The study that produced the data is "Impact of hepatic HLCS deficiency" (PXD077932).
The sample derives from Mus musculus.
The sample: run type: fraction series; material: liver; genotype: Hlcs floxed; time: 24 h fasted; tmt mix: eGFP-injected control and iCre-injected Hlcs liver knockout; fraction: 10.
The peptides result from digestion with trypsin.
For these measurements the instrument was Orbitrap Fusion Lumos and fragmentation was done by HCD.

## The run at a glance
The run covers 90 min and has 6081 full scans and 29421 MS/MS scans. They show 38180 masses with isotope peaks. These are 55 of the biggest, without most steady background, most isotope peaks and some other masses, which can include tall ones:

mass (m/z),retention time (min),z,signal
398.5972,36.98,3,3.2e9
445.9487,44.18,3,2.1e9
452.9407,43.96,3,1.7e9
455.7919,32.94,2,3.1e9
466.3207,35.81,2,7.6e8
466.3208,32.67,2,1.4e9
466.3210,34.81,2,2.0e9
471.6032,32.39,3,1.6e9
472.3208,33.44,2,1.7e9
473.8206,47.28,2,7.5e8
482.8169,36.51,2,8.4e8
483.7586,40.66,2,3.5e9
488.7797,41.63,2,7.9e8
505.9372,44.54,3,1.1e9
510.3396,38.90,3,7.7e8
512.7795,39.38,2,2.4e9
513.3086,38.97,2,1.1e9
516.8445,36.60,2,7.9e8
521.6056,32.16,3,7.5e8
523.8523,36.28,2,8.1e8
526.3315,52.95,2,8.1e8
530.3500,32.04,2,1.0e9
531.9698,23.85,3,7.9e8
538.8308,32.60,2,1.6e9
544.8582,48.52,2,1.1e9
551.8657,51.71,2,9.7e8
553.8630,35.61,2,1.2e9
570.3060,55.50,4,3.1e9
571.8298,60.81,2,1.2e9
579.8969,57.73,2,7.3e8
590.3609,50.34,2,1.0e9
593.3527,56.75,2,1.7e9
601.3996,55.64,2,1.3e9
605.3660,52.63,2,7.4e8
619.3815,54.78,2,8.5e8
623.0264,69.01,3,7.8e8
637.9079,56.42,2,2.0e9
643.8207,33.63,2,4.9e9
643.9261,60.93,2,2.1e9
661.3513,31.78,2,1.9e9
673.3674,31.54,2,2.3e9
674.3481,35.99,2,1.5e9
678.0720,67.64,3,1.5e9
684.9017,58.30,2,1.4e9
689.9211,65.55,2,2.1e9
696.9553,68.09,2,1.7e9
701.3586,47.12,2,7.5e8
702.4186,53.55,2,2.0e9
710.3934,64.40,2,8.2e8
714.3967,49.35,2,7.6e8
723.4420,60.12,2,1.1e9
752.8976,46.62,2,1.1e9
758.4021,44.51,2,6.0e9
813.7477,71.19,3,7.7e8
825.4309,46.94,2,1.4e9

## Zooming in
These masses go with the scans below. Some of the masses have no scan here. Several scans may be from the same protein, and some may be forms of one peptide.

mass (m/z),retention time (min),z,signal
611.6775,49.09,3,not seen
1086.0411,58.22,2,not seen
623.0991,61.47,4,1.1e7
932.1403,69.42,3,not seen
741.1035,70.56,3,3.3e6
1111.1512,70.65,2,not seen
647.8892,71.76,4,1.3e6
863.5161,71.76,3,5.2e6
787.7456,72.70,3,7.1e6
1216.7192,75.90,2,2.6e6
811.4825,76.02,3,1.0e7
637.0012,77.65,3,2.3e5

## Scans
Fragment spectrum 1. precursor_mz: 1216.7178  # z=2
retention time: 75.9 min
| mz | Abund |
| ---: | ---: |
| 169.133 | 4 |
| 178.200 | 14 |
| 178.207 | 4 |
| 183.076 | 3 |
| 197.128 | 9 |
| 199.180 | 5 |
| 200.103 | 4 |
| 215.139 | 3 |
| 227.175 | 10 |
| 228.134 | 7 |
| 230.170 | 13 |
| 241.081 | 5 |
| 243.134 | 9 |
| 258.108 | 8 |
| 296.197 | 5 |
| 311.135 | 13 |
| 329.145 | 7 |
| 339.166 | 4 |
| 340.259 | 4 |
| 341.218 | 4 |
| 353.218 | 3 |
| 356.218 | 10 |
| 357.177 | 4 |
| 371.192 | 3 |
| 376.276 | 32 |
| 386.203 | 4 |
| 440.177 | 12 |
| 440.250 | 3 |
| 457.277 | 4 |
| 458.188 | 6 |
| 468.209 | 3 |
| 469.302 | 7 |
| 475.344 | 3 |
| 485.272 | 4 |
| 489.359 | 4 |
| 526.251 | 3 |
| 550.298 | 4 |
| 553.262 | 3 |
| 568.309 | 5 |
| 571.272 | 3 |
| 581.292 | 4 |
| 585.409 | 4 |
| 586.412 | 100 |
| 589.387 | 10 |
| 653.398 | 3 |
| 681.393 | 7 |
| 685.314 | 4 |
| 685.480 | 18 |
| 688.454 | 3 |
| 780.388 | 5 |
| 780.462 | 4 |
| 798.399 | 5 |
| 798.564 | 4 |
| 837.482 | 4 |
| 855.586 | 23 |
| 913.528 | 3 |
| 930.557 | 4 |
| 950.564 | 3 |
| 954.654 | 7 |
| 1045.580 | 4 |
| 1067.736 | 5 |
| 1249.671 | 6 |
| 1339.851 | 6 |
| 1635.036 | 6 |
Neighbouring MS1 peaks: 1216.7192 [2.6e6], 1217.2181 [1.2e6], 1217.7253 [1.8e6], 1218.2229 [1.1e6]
Proposed peptide: EAQELNLPVVGSQLVGLVPLK[TMT6plex] [0.99]
Assigned peaks:
y3+ 586.412
y1+ 376.276
y6+ 855.586
y4+ 685.480
tag ion 230.170
b3-H2O+ 311.135
b4-H2O+ 440.177
int EL 243.134
int PV 197.128
int QE 258.108
y7+ 954.654
b3+ 329.145
int LN 228.134
y14+ 1635.036
y11+ 1339.851
b4+ 458.188
int PVVGSQ 568.309
int PVV 296.197
b7-H2O+ 780.388
y8+ 1067.736
b7+ 798.399
int ELN-H2O 339.166
int ELN 357.177
int PV-CO 169.133
y2+ 489.359
b6+ 685.314
int LNL 341.218
int AQ 200.103
int GSQL 386.203
y5+ 798.564
b5+ 571.272
int PVVG 353.218
b2-H2O+ 183.076
int QEL 371.192
int PVVGS 440.250
b5-H2O+ 553.262
int EL-CO 215.139

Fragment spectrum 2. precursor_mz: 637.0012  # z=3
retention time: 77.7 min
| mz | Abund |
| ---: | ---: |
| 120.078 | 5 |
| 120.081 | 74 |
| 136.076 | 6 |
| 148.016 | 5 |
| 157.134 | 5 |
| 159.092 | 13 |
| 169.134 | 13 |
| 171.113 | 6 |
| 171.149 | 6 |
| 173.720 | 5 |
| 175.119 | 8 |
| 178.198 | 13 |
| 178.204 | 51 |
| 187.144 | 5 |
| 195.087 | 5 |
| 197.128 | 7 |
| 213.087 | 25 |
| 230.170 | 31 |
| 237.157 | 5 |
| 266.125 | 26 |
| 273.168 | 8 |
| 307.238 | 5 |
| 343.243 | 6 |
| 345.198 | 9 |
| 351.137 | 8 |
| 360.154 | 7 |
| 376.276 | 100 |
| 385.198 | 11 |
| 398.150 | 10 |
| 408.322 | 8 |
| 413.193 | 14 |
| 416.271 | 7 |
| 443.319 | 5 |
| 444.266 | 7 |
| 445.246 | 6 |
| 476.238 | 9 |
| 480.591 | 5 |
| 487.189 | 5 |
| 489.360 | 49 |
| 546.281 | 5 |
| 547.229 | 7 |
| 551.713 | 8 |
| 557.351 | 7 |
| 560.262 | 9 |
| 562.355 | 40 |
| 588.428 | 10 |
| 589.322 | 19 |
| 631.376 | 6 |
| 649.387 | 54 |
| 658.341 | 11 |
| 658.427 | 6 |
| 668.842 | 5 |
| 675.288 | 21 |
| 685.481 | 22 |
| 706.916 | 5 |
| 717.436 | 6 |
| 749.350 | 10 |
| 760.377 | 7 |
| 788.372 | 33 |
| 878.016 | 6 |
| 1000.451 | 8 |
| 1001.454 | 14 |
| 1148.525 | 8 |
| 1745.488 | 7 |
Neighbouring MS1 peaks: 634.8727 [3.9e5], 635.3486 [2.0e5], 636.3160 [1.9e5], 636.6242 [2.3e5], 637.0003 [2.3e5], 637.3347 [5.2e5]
Proposed peptide: AGHFFDLPDFLSWK[TMT6plex] [0.99]
Assigned peaks:
y1+ 376.276
Imm-F 120.081
y3+ 649.387
y2+ 562.355
b7+ 788.372
tag ion 230.170
b3+ 266.125
int PD 213.087
b6+ 675.288
b4+ 413.193
Imm-W 159.092
a4+ 385.198
b5+ 560.262
b9+ 1000.451
y2-NH3++ 273.168
int PDF 360.154
int HFFD 547.229
a7+ 760.377
y3-H2O+ 631.376
int GH 195.087

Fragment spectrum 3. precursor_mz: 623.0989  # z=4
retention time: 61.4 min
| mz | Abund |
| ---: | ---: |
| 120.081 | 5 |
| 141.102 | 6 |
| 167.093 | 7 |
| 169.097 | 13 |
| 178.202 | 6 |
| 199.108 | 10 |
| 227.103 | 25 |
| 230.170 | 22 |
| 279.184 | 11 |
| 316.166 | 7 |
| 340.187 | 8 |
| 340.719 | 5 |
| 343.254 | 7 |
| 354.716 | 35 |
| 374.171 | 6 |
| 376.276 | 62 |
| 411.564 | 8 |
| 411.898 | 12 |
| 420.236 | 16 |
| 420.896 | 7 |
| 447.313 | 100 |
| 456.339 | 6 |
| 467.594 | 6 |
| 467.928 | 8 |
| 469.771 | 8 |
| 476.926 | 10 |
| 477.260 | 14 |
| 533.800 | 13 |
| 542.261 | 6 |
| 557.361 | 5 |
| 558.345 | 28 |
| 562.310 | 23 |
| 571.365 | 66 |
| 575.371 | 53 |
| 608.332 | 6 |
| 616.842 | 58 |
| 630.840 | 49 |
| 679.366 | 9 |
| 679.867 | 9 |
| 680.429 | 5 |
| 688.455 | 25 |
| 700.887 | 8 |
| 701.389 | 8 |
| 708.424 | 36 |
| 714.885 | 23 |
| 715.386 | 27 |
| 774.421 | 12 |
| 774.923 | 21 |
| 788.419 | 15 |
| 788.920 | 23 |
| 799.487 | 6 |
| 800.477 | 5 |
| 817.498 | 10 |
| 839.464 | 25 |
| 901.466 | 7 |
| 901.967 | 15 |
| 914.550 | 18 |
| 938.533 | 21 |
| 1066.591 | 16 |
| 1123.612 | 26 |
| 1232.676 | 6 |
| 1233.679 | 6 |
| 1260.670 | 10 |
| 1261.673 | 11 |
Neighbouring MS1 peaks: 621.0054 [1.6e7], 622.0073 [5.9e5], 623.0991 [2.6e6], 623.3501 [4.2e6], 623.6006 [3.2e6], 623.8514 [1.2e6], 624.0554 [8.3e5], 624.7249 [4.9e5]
Proposed peptide: [TMT6plex]-LIDHMVQGHPAFPELQAK[TMT6plex] [0.99]
Assigned peaks:
y2+ 447.313
b3+ 571.365
y1+ 376.276
y3+ 575.371
b9++ 630.840
b4+ 708.424
b4++ 354.716
y3-NH3+ 558.345
b11++ 13C 715.386
b8+ 1123.612
int PE 227.103
b5+ 839.464
y4+ 688.455
b8++ 562.310
b11++ 714.885
b12++ 13C 788.920
tag ion 230.170
b6+ 938.533
y6+ 914.550
b7+ 1066.591
b5++ 420.236
b12++ 788.419
b11+++ 13C 477.260
b7++ 533.800
int PA 169.097
b9+ 13C 1261.673
int PE-CO 199.108
b9+ 1260.670
b11+++ 476.926
y5+ 817.498
b10++ 13C 679.867
b10++ 679.366
int PEL 340.187
b6++ 469.771
b9+++ 420.896
b1+ 343.254
b14++ 901.466
int PAF 316.166
a9+ 13C 1233.679
int PA-CO 141.102
y5-H2O+ 799.487
b2+ 456.339
int PAFPE 542.261
int FPE 374.171
a9+ 1232.676
a4+ 680.429
Imm-F 120.081
y5-NH3+ 800.477
y3-H2O+ 557.361

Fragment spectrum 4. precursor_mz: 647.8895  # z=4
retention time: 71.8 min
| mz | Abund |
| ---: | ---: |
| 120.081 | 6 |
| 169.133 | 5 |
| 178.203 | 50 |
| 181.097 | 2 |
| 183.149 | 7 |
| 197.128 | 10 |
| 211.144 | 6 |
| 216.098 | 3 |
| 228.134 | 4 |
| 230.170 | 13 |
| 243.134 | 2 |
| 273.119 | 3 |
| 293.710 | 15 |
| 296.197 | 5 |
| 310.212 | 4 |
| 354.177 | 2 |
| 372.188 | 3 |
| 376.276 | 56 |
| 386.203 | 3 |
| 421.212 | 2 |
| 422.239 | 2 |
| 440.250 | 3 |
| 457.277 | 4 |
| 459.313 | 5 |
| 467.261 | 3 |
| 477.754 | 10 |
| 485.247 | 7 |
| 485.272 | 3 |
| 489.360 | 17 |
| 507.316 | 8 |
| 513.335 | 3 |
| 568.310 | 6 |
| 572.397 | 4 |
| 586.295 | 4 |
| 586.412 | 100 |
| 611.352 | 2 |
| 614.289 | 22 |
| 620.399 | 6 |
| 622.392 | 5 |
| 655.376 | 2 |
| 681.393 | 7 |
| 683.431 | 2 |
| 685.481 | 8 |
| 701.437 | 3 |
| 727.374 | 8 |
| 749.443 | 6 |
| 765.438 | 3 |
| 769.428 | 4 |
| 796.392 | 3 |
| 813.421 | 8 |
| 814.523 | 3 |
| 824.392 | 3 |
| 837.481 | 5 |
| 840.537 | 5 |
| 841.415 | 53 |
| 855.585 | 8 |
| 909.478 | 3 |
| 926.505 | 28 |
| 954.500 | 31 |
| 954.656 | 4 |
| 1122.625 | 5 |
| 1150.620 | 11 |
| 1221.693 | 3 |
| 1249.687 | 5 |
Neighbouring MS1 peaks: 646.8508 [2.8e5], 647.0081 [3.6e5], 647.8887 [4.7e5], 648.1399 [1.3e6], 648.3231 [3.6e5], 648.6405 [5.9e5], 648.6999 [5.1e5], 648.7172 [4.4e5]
Relative to scan 1, this peptide measures about 156.11 Da heavier. Shared peaks include that scan's y1+, y2+, y3+, y4+, y6+ and y7+. Moved by the same mass: that scan's b3+ to 485.247 (b4+ here), b4+ to 614.289 (b5+ here), b5+ to 727.374 (b6+ here), b6+ to 841.415 (b7+ here), b7+ to 954.500 (b8+ here).
Proposed peptide: REAQELNLPVVGSQLVGLVPLK[TMT6plex] [0.99]
Assigned peaks:
y3+ 586.412
y1+ 376.276
b7+ 841.415
b8+ 954.500
a8+ 926.505
b5+ 614.289
y2+ 489.360
y3++ 293.710
tag ion 230.170
b10+ 1150.620
b8++ 477.754
int PV 197.128
y6+ 855.585
b6+ 727.374
y4+ 685.481
a7+ 813.421
int LP-CO 183.149
b4+ 485.247
int PVVGSQ 568.310
int LP 211.144
int PV-CO 169.133
b11+ 1249.687
int PVV 296.197
a10+ 1122.625
int LN 228.134
a5+ 586.295
y7+ 954.656
int LPV 310.212
int SQ 216.098
b7-NH3+ 824.392
int GSQL 386.203
int PVVGS 440.250
a11+ 1221.693
int GSQ 273.119
int VGSQ 372.188
b7++ 421.212
int EL 243.134

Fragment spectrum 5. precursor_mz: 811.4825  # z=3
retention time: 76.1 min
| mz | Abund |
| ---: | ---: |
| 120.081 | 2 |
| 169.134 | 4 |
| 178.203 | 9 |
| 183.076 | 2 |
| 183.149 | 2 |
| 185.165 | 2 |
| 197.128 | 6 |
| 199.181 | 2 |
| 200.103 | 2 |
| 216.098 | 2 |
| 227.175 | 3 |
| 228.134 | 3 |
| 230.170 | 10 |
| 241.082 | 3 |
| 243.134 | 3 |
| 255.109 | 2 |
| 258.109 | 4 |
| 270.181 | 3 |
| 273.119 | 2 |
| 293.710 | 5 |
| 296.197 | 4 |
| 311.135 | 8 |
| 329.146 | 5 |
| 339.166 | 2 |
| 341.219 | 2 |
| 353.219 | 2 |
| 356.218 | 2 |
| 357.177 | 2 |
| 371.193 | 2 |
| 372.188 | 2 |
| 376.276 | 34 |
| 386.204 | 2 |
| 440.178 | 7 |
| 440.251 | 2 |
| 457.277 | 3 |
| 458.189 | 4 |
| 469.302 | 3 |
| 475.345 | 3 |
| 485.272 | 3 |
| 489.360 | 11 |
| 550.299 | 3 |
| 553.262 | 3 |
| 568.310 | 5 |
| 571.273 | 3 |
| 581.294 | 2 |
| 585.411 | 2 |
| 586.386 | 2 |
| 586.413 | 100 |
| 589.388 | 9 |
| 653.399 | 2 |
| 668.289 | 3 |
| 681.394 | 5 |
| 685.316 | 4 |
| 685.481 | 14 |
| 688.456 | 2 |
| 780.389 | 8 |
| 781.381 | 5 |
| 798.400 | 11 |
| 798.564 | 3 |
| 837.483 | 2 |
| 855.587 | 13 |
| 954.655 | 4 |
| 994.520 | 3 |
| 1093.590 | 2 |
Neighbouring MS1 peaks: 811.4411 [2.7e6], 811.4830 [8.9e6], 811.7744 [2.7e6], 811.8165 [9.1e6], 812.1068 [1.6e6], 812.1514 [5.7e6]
The same neutral mass as scan 1, in a different charge state and at about the same time. Recurring here: scan 1's b7+, y1+, y2+, y3+, y4+, y5+, y6+ and y7+.
Proposed peptide: EAQELNLPVVGSQLVGLVPLK[TMT6plex] [0.99]
Assigned peaks:
y3+ 586.413
y1+ 376.276
y4+ 685.481
y6+ 855.587
y2+ 489.360
b7+ 798.400
tag ion 230.170
b7-H2O+ 780.389
b3-H2O+ 311.135
b4-H2O+ 440.178
int PV 197.128
b7-NH3+ 781.381
y3++ 293.710
b3+ 329.146
int PVVGSQ 568.310
int QE 258.109
b6+ 685.316
int PVV 296.197
int PV-CO 169.134
b4+ 458.189
y7+ 954.655
b9+ 994.520
int EL 243.134
b5-H2O+ 553.262
int LN 228.134
int LVG 270.181
y5+ 798.564
b6-NH3+ 668.289
b5+ 571.273
int GSQ-H2O 255.109
int ELN 357.177
int PVVGS 440.251
int GSQ 273.119
int GSQL 386.204
int VGSQ 372.188
int AQ 200.103
b10+ 1093.590
int ELN-H2O 339.166
int QEL 371.193
int PVVG 353.219
int SQ 216.098
int LNL 341.219
b2-H2O+ 183.076

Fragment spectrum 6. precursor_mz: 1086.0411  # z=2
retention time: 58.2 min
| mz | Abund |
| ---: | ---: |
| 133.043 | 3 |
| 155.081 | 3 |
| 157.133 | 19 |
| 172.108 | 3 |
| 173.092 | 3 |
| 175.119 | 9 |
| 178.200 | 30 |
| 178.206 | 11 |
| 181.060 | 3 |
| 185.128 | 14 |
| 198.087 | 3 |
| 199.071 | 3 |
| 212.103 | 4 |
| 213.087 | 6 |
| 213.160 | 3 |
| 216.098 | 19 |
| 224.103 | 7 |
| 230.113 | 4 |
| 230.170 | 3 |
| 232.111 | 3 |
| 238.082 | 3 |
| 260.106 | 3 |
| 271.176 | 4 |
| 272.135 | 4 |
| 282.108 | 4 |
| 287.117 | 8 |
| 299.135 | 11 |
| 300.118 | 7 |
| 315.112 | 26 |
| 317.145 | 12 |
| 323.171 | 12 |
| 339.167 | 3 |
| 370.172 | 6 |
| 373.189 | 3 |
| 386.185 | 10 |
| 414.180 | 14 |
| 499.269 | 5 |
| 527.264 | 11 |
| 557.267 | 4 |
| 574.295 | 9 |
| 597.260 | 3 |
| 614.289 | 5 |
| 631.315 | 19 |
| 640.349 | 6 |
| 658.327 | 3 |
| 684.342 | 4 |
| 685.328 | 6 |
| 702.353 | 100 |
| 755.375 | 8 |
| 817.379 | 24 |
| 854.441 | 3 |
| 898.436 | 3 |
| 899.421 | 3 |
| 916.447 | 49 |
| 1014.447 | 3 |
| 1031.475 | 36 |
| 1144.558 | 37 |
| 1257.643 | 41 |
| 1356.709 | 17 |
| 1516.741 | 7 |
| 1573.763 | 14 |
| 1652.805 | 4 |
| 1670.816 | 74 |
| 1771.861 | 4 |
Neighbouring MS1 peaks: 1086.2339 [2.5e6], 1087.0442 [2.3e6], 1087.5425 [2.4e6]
Proposed peptide: AISQTPGC[Carbamidomethyl]VLLDVDAGPSTNR [0.99]
Assigned peaks:
y7+ 702.353
y16+ 1670.816
y9+ 916.447
y12+ 1257.643
y11+ 1144.558
y10+ 1031.475
int PGC[Carbamidomethyl] 315.112
y8+ 817.379
a2+ 157.133
int SQ 216.098
y6+ 631.315
y13+ 1356.709
int PGC[Carbamidomethyl]V 414.180
y15+ 1573.763
b2+ 185.128
int SQT 317.145
int SQT-H2O 299.135
int PGC[Carbamidomethyl]VL 527.264
y1+ 175.119
y5+ 574.295
y14+ 1516.741
y7-NH3+ 685.328
int PGC[Carbamidomethyl]VLL 640.349
y6-NH3+ 614.289
y5-NH3+ 557.267
y16-H2O+ 1652.805
int QT 230.113
y7-H2O+ 684.342
int QT-H2O 212.103
y17+ 1771.861
y2-NH3+ 272.135
int C[Carbamidomethyl]V 260.106
int PG 155.081
y10-NH3+ 1014.447
int SQ-H2O 198.087
int VL 213.160
y9-NH3+ 899.421
Imm-C(cam) 133.043
int C[Carbamidomethyl]VL 373.189
int C[Carbamidomethyl]V-CO 232.111
y9-H2O+ 898.436

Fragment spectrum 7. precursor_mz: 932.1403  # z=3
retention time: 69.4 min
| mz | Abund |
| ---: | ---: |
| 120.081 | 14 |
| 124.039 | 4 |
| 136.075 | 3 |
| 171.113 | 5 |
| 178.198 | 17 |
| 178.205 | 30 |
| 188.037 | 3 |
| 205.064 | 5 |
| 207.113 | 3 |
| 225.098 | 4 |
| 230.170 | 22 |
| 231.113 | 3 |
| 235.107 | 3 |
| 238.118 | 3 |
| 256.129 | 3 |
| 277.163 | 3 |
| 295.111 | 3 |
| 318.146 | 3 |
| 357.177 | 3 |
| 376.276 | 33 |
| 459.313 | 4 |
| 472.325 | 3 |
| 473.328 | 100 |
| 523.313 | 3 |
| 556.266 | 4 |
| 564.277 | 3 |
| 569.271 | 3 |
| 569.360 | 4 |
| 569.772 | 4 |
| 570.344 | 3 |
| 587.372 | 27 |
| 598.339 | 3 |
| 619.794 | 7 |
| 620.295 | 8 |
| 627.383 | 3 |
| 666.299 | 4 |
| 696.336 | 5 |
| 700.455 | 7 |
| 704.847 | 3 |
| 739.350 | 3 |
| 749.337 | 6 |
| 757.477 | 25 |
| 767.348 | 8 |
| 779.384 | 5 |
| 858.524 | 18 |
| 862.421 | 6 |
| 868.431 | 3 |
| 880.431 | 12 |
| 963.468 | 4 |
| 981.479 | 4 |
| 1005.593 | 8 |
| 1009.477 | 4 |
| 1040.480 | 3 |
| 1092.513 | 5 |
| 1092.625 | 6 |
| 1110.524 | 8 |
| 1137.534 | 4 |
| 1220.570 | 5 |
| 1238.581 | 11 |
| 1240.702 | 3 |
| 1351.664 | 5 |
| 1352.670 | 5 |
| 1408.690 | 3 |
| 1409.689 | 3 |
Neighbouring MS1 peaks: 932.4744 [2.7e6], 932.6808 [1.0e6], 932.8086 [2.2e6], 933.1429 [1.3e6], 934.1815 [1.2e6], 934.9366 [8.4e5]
Proposed peptide: TPGTWSHITEQIGM[Oxidation]FSFTGLNPK[TMT6plex] [0.99]
Assigned peaks:
y2+ 473.328
y1+ 376.276
y3+ 587.372
y5+ 757.477
tag ion 230.170
y6+ 858.524
Imm-F 120.081
b8+ 880.431
b11+ 1238.581
b11++ 13C 620.295
b10+ 1110.524
y7+ 1005.593
b7+ 767.348
b11++ 619.794
y4+ 700.455
y8+ 1092.625
b7-H2O+ 749.337
b8-H2O+ 862.421
b12+ 13C 1352.670
b12+ 1351.664
b10-H2O+ 1092.513
int GM[Oxidation] 205.064
b13-NH3++ 696.336
b11-H2O+ 1220.570
a2+ 171.113
b9+ 981.479
int PGTWSH 666.299
y3-H2O+ 569.360
int SH 225.098
b9-H2O+ 963.468
b13+ 13C 1409.689
int FS 235.107
b13++ 704.847
b3+ 256.129
int IGM[Oxidation] 318.146
int FS-CO 207.113
b13+ 1408.690
b4+ 357.177
int M[Oxidation]F 295.111
b3-H2O+ 238.118
a7+ 739.350
y3-NH3+ 570.344

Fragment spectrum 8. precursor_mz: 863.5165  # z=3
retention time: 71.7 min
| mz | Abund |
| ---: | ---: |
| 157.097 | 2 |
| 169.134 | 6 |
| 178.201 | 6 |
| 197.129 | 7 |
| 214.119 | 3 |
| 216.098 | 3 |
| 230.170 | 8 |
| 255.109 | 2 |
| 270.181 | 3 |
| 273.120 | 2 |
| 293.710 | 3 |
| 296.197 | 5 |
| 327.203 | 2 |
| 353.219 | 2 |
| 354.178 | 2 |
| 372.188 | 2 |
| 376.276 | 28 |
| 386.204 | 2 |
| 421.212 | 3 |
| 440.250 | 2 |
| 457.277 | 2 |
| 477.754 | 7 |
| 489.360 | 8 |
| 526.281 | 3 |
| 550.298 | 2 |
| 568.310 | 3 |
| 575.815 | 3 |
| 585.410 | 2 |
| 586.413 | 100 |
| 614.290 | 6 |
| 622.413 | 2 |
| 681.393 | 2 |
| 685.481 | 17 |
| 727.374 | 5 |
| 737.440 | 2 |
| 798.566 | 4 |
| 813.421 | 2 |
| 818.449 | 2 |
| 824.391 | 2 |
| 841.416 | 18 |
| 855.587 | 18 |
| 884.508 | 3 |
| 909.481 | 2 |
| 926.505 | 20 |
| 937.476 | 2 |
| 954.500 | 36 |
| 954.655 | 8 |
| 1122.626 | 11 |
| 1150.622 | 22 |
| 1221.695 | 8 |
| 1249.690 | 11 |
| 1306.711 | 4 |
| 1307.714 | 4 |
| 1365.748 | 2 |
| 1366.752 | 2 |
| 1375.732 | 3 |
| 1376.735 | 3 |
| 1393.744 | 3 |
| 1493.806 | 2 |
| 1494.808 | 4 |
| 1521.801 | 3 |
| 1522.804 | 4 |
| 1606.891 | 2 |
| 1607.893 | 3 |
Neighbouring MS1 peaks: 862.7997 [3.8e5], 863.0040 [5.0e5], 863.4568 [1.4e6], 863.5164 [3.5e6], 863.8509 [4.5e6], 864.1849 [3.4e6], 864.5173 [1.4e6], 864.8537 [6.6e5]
Same neutral mass as scan 4, at another charge and at about the same time. Shared peaks include scan 4's b11+, y1+, y2+, y3+, y3++, y4+, y6+ and y7+.
Proposed peptide: REAQELNLPVVGSQLVGLVPLK[TMT6plex] [0.99]
Assigned peaks:
y3+ 586.413
b8+ 954.500
y1+ 376.276
b10+ 1150.622
a8+ 926.505
b7+ 841.416
y6+ 855.587
y4+ 685.481
a10+ 1122.626
b11+ 1249.690
tag ion 230.170
y2+ 489.360
a11+ 1221.695
y7+ 954.655
int PV 197.129
b8++ 477.754
int PV-CO 169.134
b5+ 614.290
int PVV 296.197
b6+ 727.374
b12+ 13C 1307.714
b12+ 1306.711
a14+ 13C 1494.808
b14+ 13C 1522.804
y5+ 798.566
b13+ 1393.744
b13-H2O+ 13C 1376.735
int PVVGSQ 568.310
int LVG 270.181
b9++ 526.281
b10++ 575.815
b13-H2O+ 1375.732
b14+ 1521.801
y3++ 293.710
b7++ 421.212
int SQ 216.098
a14+ 1493.806
int PVVG 353.219
b7-NH3+ 824.391
int GSQL 386.204
b8-NH3+ 937.476
a13+ 13C 1366.752
int GSQ 273.120
int GSQ-H2O 255.109
int VGSQ 372.188
a13+ 1365.748
a7+ 813.421
int VG 157.097
int PVVGS 440.250

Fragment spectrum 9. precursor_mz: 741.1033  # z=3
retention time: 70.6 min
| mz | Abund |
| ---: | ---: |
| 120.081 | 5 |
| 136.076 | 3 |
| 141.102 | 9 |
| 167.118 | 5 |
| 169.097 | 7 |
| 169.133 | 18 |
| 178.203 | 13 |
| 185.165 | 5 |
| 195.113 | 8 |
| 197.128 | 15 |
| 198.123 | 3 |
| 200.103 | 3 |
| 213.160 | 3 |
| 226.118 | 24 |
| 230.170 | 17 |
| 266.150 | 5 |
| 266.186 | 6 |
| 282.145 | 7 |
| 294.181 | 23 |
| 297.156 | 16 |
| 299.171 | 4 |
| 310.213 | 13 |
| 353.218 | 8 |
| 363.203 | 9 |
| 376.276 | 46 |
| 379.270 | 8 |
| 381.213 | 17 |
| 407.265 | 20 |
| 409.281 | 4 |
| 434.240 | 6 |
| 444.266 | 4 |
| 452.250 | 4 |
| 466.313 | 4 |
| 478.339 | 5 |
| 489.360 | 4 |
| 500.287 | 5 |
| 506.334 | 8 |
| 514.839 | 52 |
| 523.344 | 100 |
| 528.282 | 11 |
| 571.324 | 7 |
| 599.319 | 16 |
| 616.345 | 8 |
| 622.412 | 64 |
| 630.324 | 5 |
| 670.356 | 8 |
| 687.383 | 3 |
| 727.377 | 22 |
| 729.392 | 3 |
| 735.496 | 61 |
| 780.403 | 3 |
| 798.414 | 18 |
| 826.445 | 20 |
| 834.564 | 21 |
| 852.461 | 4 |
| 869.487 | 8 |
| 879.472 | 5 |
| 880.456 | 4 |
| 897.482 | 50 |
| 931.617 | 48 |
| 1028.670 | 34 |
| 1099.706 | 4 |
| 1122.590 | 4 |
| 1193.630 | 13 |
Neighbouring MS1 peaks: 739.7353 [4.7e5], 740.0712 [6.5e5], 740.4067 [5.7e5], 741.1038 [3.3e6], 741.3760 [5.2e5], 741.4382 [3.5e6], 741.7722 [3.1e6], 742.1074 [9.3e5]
Proposed peptide: APPSVFAQVPQAPPVLVFK[TMT6plex] [0.99]
Assigned peaks:
y2+ 523.344
y3+ 622.412
y4+ 735.496
y7++ 514.839
b9+ 897.482
y6+ 931.617
y1+ 376.276
y7+ 1028.670
int PQ 226.118
int PPV 294.181
y5+ 834.564
int PPVL 407.265
b8+ 798.414
int VP-CO 169.133
int PPSV 381.213
tag ion 230.170
b6+ 599.319
int PQA 297.156
int VP 197.128
b12+ 1193.630
int PVL 310.213
int PPSVF 528.282
a2+ 141.102
b7+ 670.356
int PP 195.113
int PPVLV 506.334
a9+ 869.487
b2+ 169.097
int PPS 282.145
a6+ 571.324
b5-H2O+ 434.240
b3+ 266.150
int VL-CO 185.165
int PSVFAQ 630.324
b9-H2O+ 879.472
int PP-CO 167.118
Imm-F 120.081
b9-NH3+ 880.456
b5+ 452.250
y8+ 1099.706
b11+ 1122.590
y6++ 466.313
int AQV 299.171
int PVLV 409.281
int VL 213.160
int PQ-CO 198.123
b8-H2O+ 780.403
int AQ 200.103

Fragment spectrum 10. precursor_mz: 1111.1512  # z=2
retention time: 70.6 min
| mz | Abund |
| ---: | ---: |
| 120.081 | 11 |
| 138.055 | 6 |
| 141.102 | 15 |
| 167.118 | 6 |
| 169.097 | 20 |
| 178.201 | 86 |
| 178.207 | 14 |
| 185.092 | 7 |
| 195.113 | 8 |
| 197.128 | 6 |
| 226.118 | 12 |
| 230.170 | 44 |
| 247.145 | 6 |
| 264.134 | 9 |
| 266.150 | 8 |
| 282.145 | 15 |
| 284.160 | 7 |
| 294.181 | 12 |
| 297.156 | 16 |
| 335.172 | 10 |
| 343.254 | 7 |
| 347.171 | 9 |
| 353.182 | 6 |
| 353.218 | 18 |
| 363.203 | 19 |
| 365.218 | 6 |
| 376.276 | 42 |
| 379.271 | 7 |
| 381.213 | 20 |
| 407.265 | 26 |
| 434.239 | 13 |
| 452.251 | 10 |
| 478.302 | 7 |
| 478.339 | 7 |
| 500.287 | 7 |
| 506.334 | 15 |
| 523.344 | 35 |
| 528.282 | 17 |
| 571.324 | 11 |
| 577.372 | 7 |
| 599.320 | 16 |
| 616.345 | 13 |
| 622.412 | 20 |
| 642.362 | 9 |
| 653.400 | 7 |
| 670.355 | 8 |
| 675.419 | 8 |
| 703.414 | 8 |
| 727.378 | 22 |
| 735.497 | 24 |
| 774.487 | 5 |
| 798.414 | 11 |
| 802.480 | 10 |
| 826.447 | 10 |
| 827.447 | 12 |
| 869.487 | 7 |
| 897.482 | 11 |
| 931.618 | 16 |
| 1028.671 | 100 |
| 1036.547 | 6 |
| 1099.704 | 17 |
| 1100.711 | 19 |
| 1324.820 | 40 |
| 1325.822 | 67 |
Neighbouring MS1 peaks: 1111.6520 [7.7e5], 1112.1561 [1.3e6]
The same neutral mass as scan 9, at another charge and at about the same time. Recurring here: scan 9's b9+, y1+, y2+, y3+, y4+, y6+, y7+ and y8+.
Proposed peptide: APPSVFAQVPQAPPVLVFK[TMT6plex] [0.99]
Assigned peaks:
y7+ 1028.671
tag ion 230.170
y1+ 376.276
y10+ 1324.820
y2+ 523.344
int PPVL 407.265
y4+ 735.497
y3+ 622.412
int PPSV 381.213
b2+ 169.097
y8+ 13C 1100.711
int PPSVF 528.282
y8+ 1099.704
b6+ 599.320
int PQA 297.156
y6+ 931.618
int PPVLV 506.334
a2+ 141.102
int PPS 282.145
b5-H2O+ 434.239
int PPV 294.181
int PQ 226.118
b8+ 798.414
a6+ 571.324
b9+ 897.482
Imm-F 120.081
b5+ 452.251
b4-H2O+ 335.172
a7+ 642.362
int PPS-H2O 264.134
int FAQ 347.171
b7+ 670.355
b3+ 266.150
int PP 195.113
int PPVLVF 653.400
int PS 185.092
int PSV 284.160
a9+ 869.487
int VF 247.145
int APPV 365.218
b4+ 353.182
int VP 197.128
int PP-CO 167.118

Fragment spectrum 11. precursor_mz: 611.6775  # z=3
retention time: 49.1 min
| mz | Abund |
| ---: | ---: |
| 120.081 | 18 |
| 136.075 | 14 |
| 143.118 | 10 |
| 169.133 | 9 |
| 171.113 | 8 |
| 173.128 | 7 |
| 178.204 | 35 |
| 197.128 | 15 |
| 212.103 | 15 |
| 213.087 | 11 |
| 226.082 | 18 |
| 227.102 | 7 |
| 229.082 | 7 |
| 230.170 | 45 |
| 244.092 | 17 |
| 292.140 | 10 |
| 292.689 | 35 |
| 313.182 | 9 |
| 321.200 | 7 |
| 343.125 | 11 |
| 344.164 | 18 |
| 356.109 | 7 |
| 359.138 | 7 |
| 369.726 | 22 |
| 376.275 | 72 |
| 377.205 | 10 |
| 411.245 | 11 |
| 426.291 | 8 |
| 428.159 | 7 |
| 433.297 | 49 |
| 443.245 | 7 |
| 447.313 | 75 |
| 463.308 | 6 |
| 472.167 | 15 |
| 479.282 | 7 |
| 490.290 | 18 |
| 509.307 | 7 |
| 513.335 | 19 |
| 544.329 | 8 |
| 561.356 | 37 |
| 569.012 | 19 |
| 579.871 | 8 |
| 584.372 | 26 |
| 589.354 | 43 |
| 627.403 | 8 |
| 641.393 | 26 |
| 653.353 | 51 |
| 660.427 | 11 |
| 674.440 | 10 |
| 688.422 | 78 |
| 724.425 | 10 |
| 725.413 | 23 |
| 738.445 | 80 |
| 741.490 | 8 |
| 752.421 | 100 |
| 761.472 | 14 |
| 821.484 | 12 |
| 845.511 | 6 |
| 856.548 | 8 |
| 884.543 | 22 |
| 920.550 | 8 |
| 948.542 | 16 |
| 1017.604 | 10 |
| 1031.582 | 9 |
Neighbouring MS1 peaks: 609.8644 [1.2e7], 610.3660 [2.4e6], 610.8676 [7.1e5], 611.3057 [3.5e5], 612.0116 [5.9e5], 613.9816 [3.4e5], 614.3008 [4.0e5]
Proposed peptide: [TMT6plex]-M[Oxidation]LYVPVM[Oxidation]PGHAK[TMT6plex] [0.99]
Assigned peaks:
b4+ 752.421
y5+ 738.445
b4-CH4SO+ 688.422
y2+ 447.313
y1+ 376.275
b3+ 653.353
tag ion 230.170
b3-CH4SO+ 589.354
y3++ 292.689
y3+ 584.372
y4+ 641.393
y5++ 369.726
b6-CH4SO+ 884.543
int PVM[Oxidation] 344.164
b2+ 490.290
b6+ 948.542
int VP 197.128
Imm-Y 136.075
y6-CH4SO+ 821.484
y6-CH4SO++ 411.245
b1+ 377.205
a4+ 724.425
int PGH 292.140
y8-CH4SO+ 1017.604
int VP-CO 169.133
b7-CH4SO+ 1031.582
a6+ 920.550
b2-CH4SO+ 426.291
y6++ 443.245
y4++ 321.200

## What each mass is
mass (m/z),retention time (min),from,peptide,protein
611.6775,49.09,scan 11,[TMT6plex]-M[Oxidation]LYVPVM[Oxidation]PGHAK[TMT6plex],Uba6
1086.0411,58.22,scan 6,AISQTPGC[Carbamidomethyl]VLLDVDAGPSTNR,Ftcd
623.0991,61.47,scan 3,[TMT6plex]-LIDHMVQGHPAFPELQAK[TMT6plex],Fggy
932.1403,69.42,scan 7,TPGTWSHITEQIGM[Oxidation]FSFTGLNPK[TMT6plex],Got1
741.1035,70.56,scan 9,APPSVFAQVPQAPPVLVFK[TMT6plex],Got1
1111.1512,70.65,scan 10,APPSVFAQVPQAPPVLVFK[TMT6plex],Got1
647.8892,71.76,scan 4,REAQELNLPVVGSQLVGLVPLK[TMT6plex],Ftcd
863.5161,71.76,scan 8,REAQELNLPVVGSQLVGLVPLK[TMT6plex],Ftcd
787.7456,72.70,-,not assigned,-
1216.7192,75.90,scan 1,EAQELNLPVVGSQLVGLVPLK[TMT6plex],Ftcd
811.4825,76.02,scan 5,EAQELNLPVVGSQLVGLVPLK[TMT6plex],Ftcd
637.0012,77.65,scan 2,AGHFFDLPDFLSWK[TMT6plex],Fggy

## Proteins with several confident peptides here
- Scans 1, 4, 5, 6 and 8: 3 peptides of Formimidoyltransferase-cyclodeaminase (Ftcd, Q91XD4). These scans cover residues 26-46 and 255-276 of its 541 residues.
- Scans 2 and 3: 2 peptides of FGGY carbohydrate kinase domain-containing protein (Fggy, A2AJL3). These scans cover residues 166-179 and 338-355 of its 552 residues.
- Scans 7, 9 and 10: 2 peptides of Aspartate aminotransferase, cytoplasmic (Got1, P05201). These scans cover residues 2-20 and 347-369 of its 413 residues.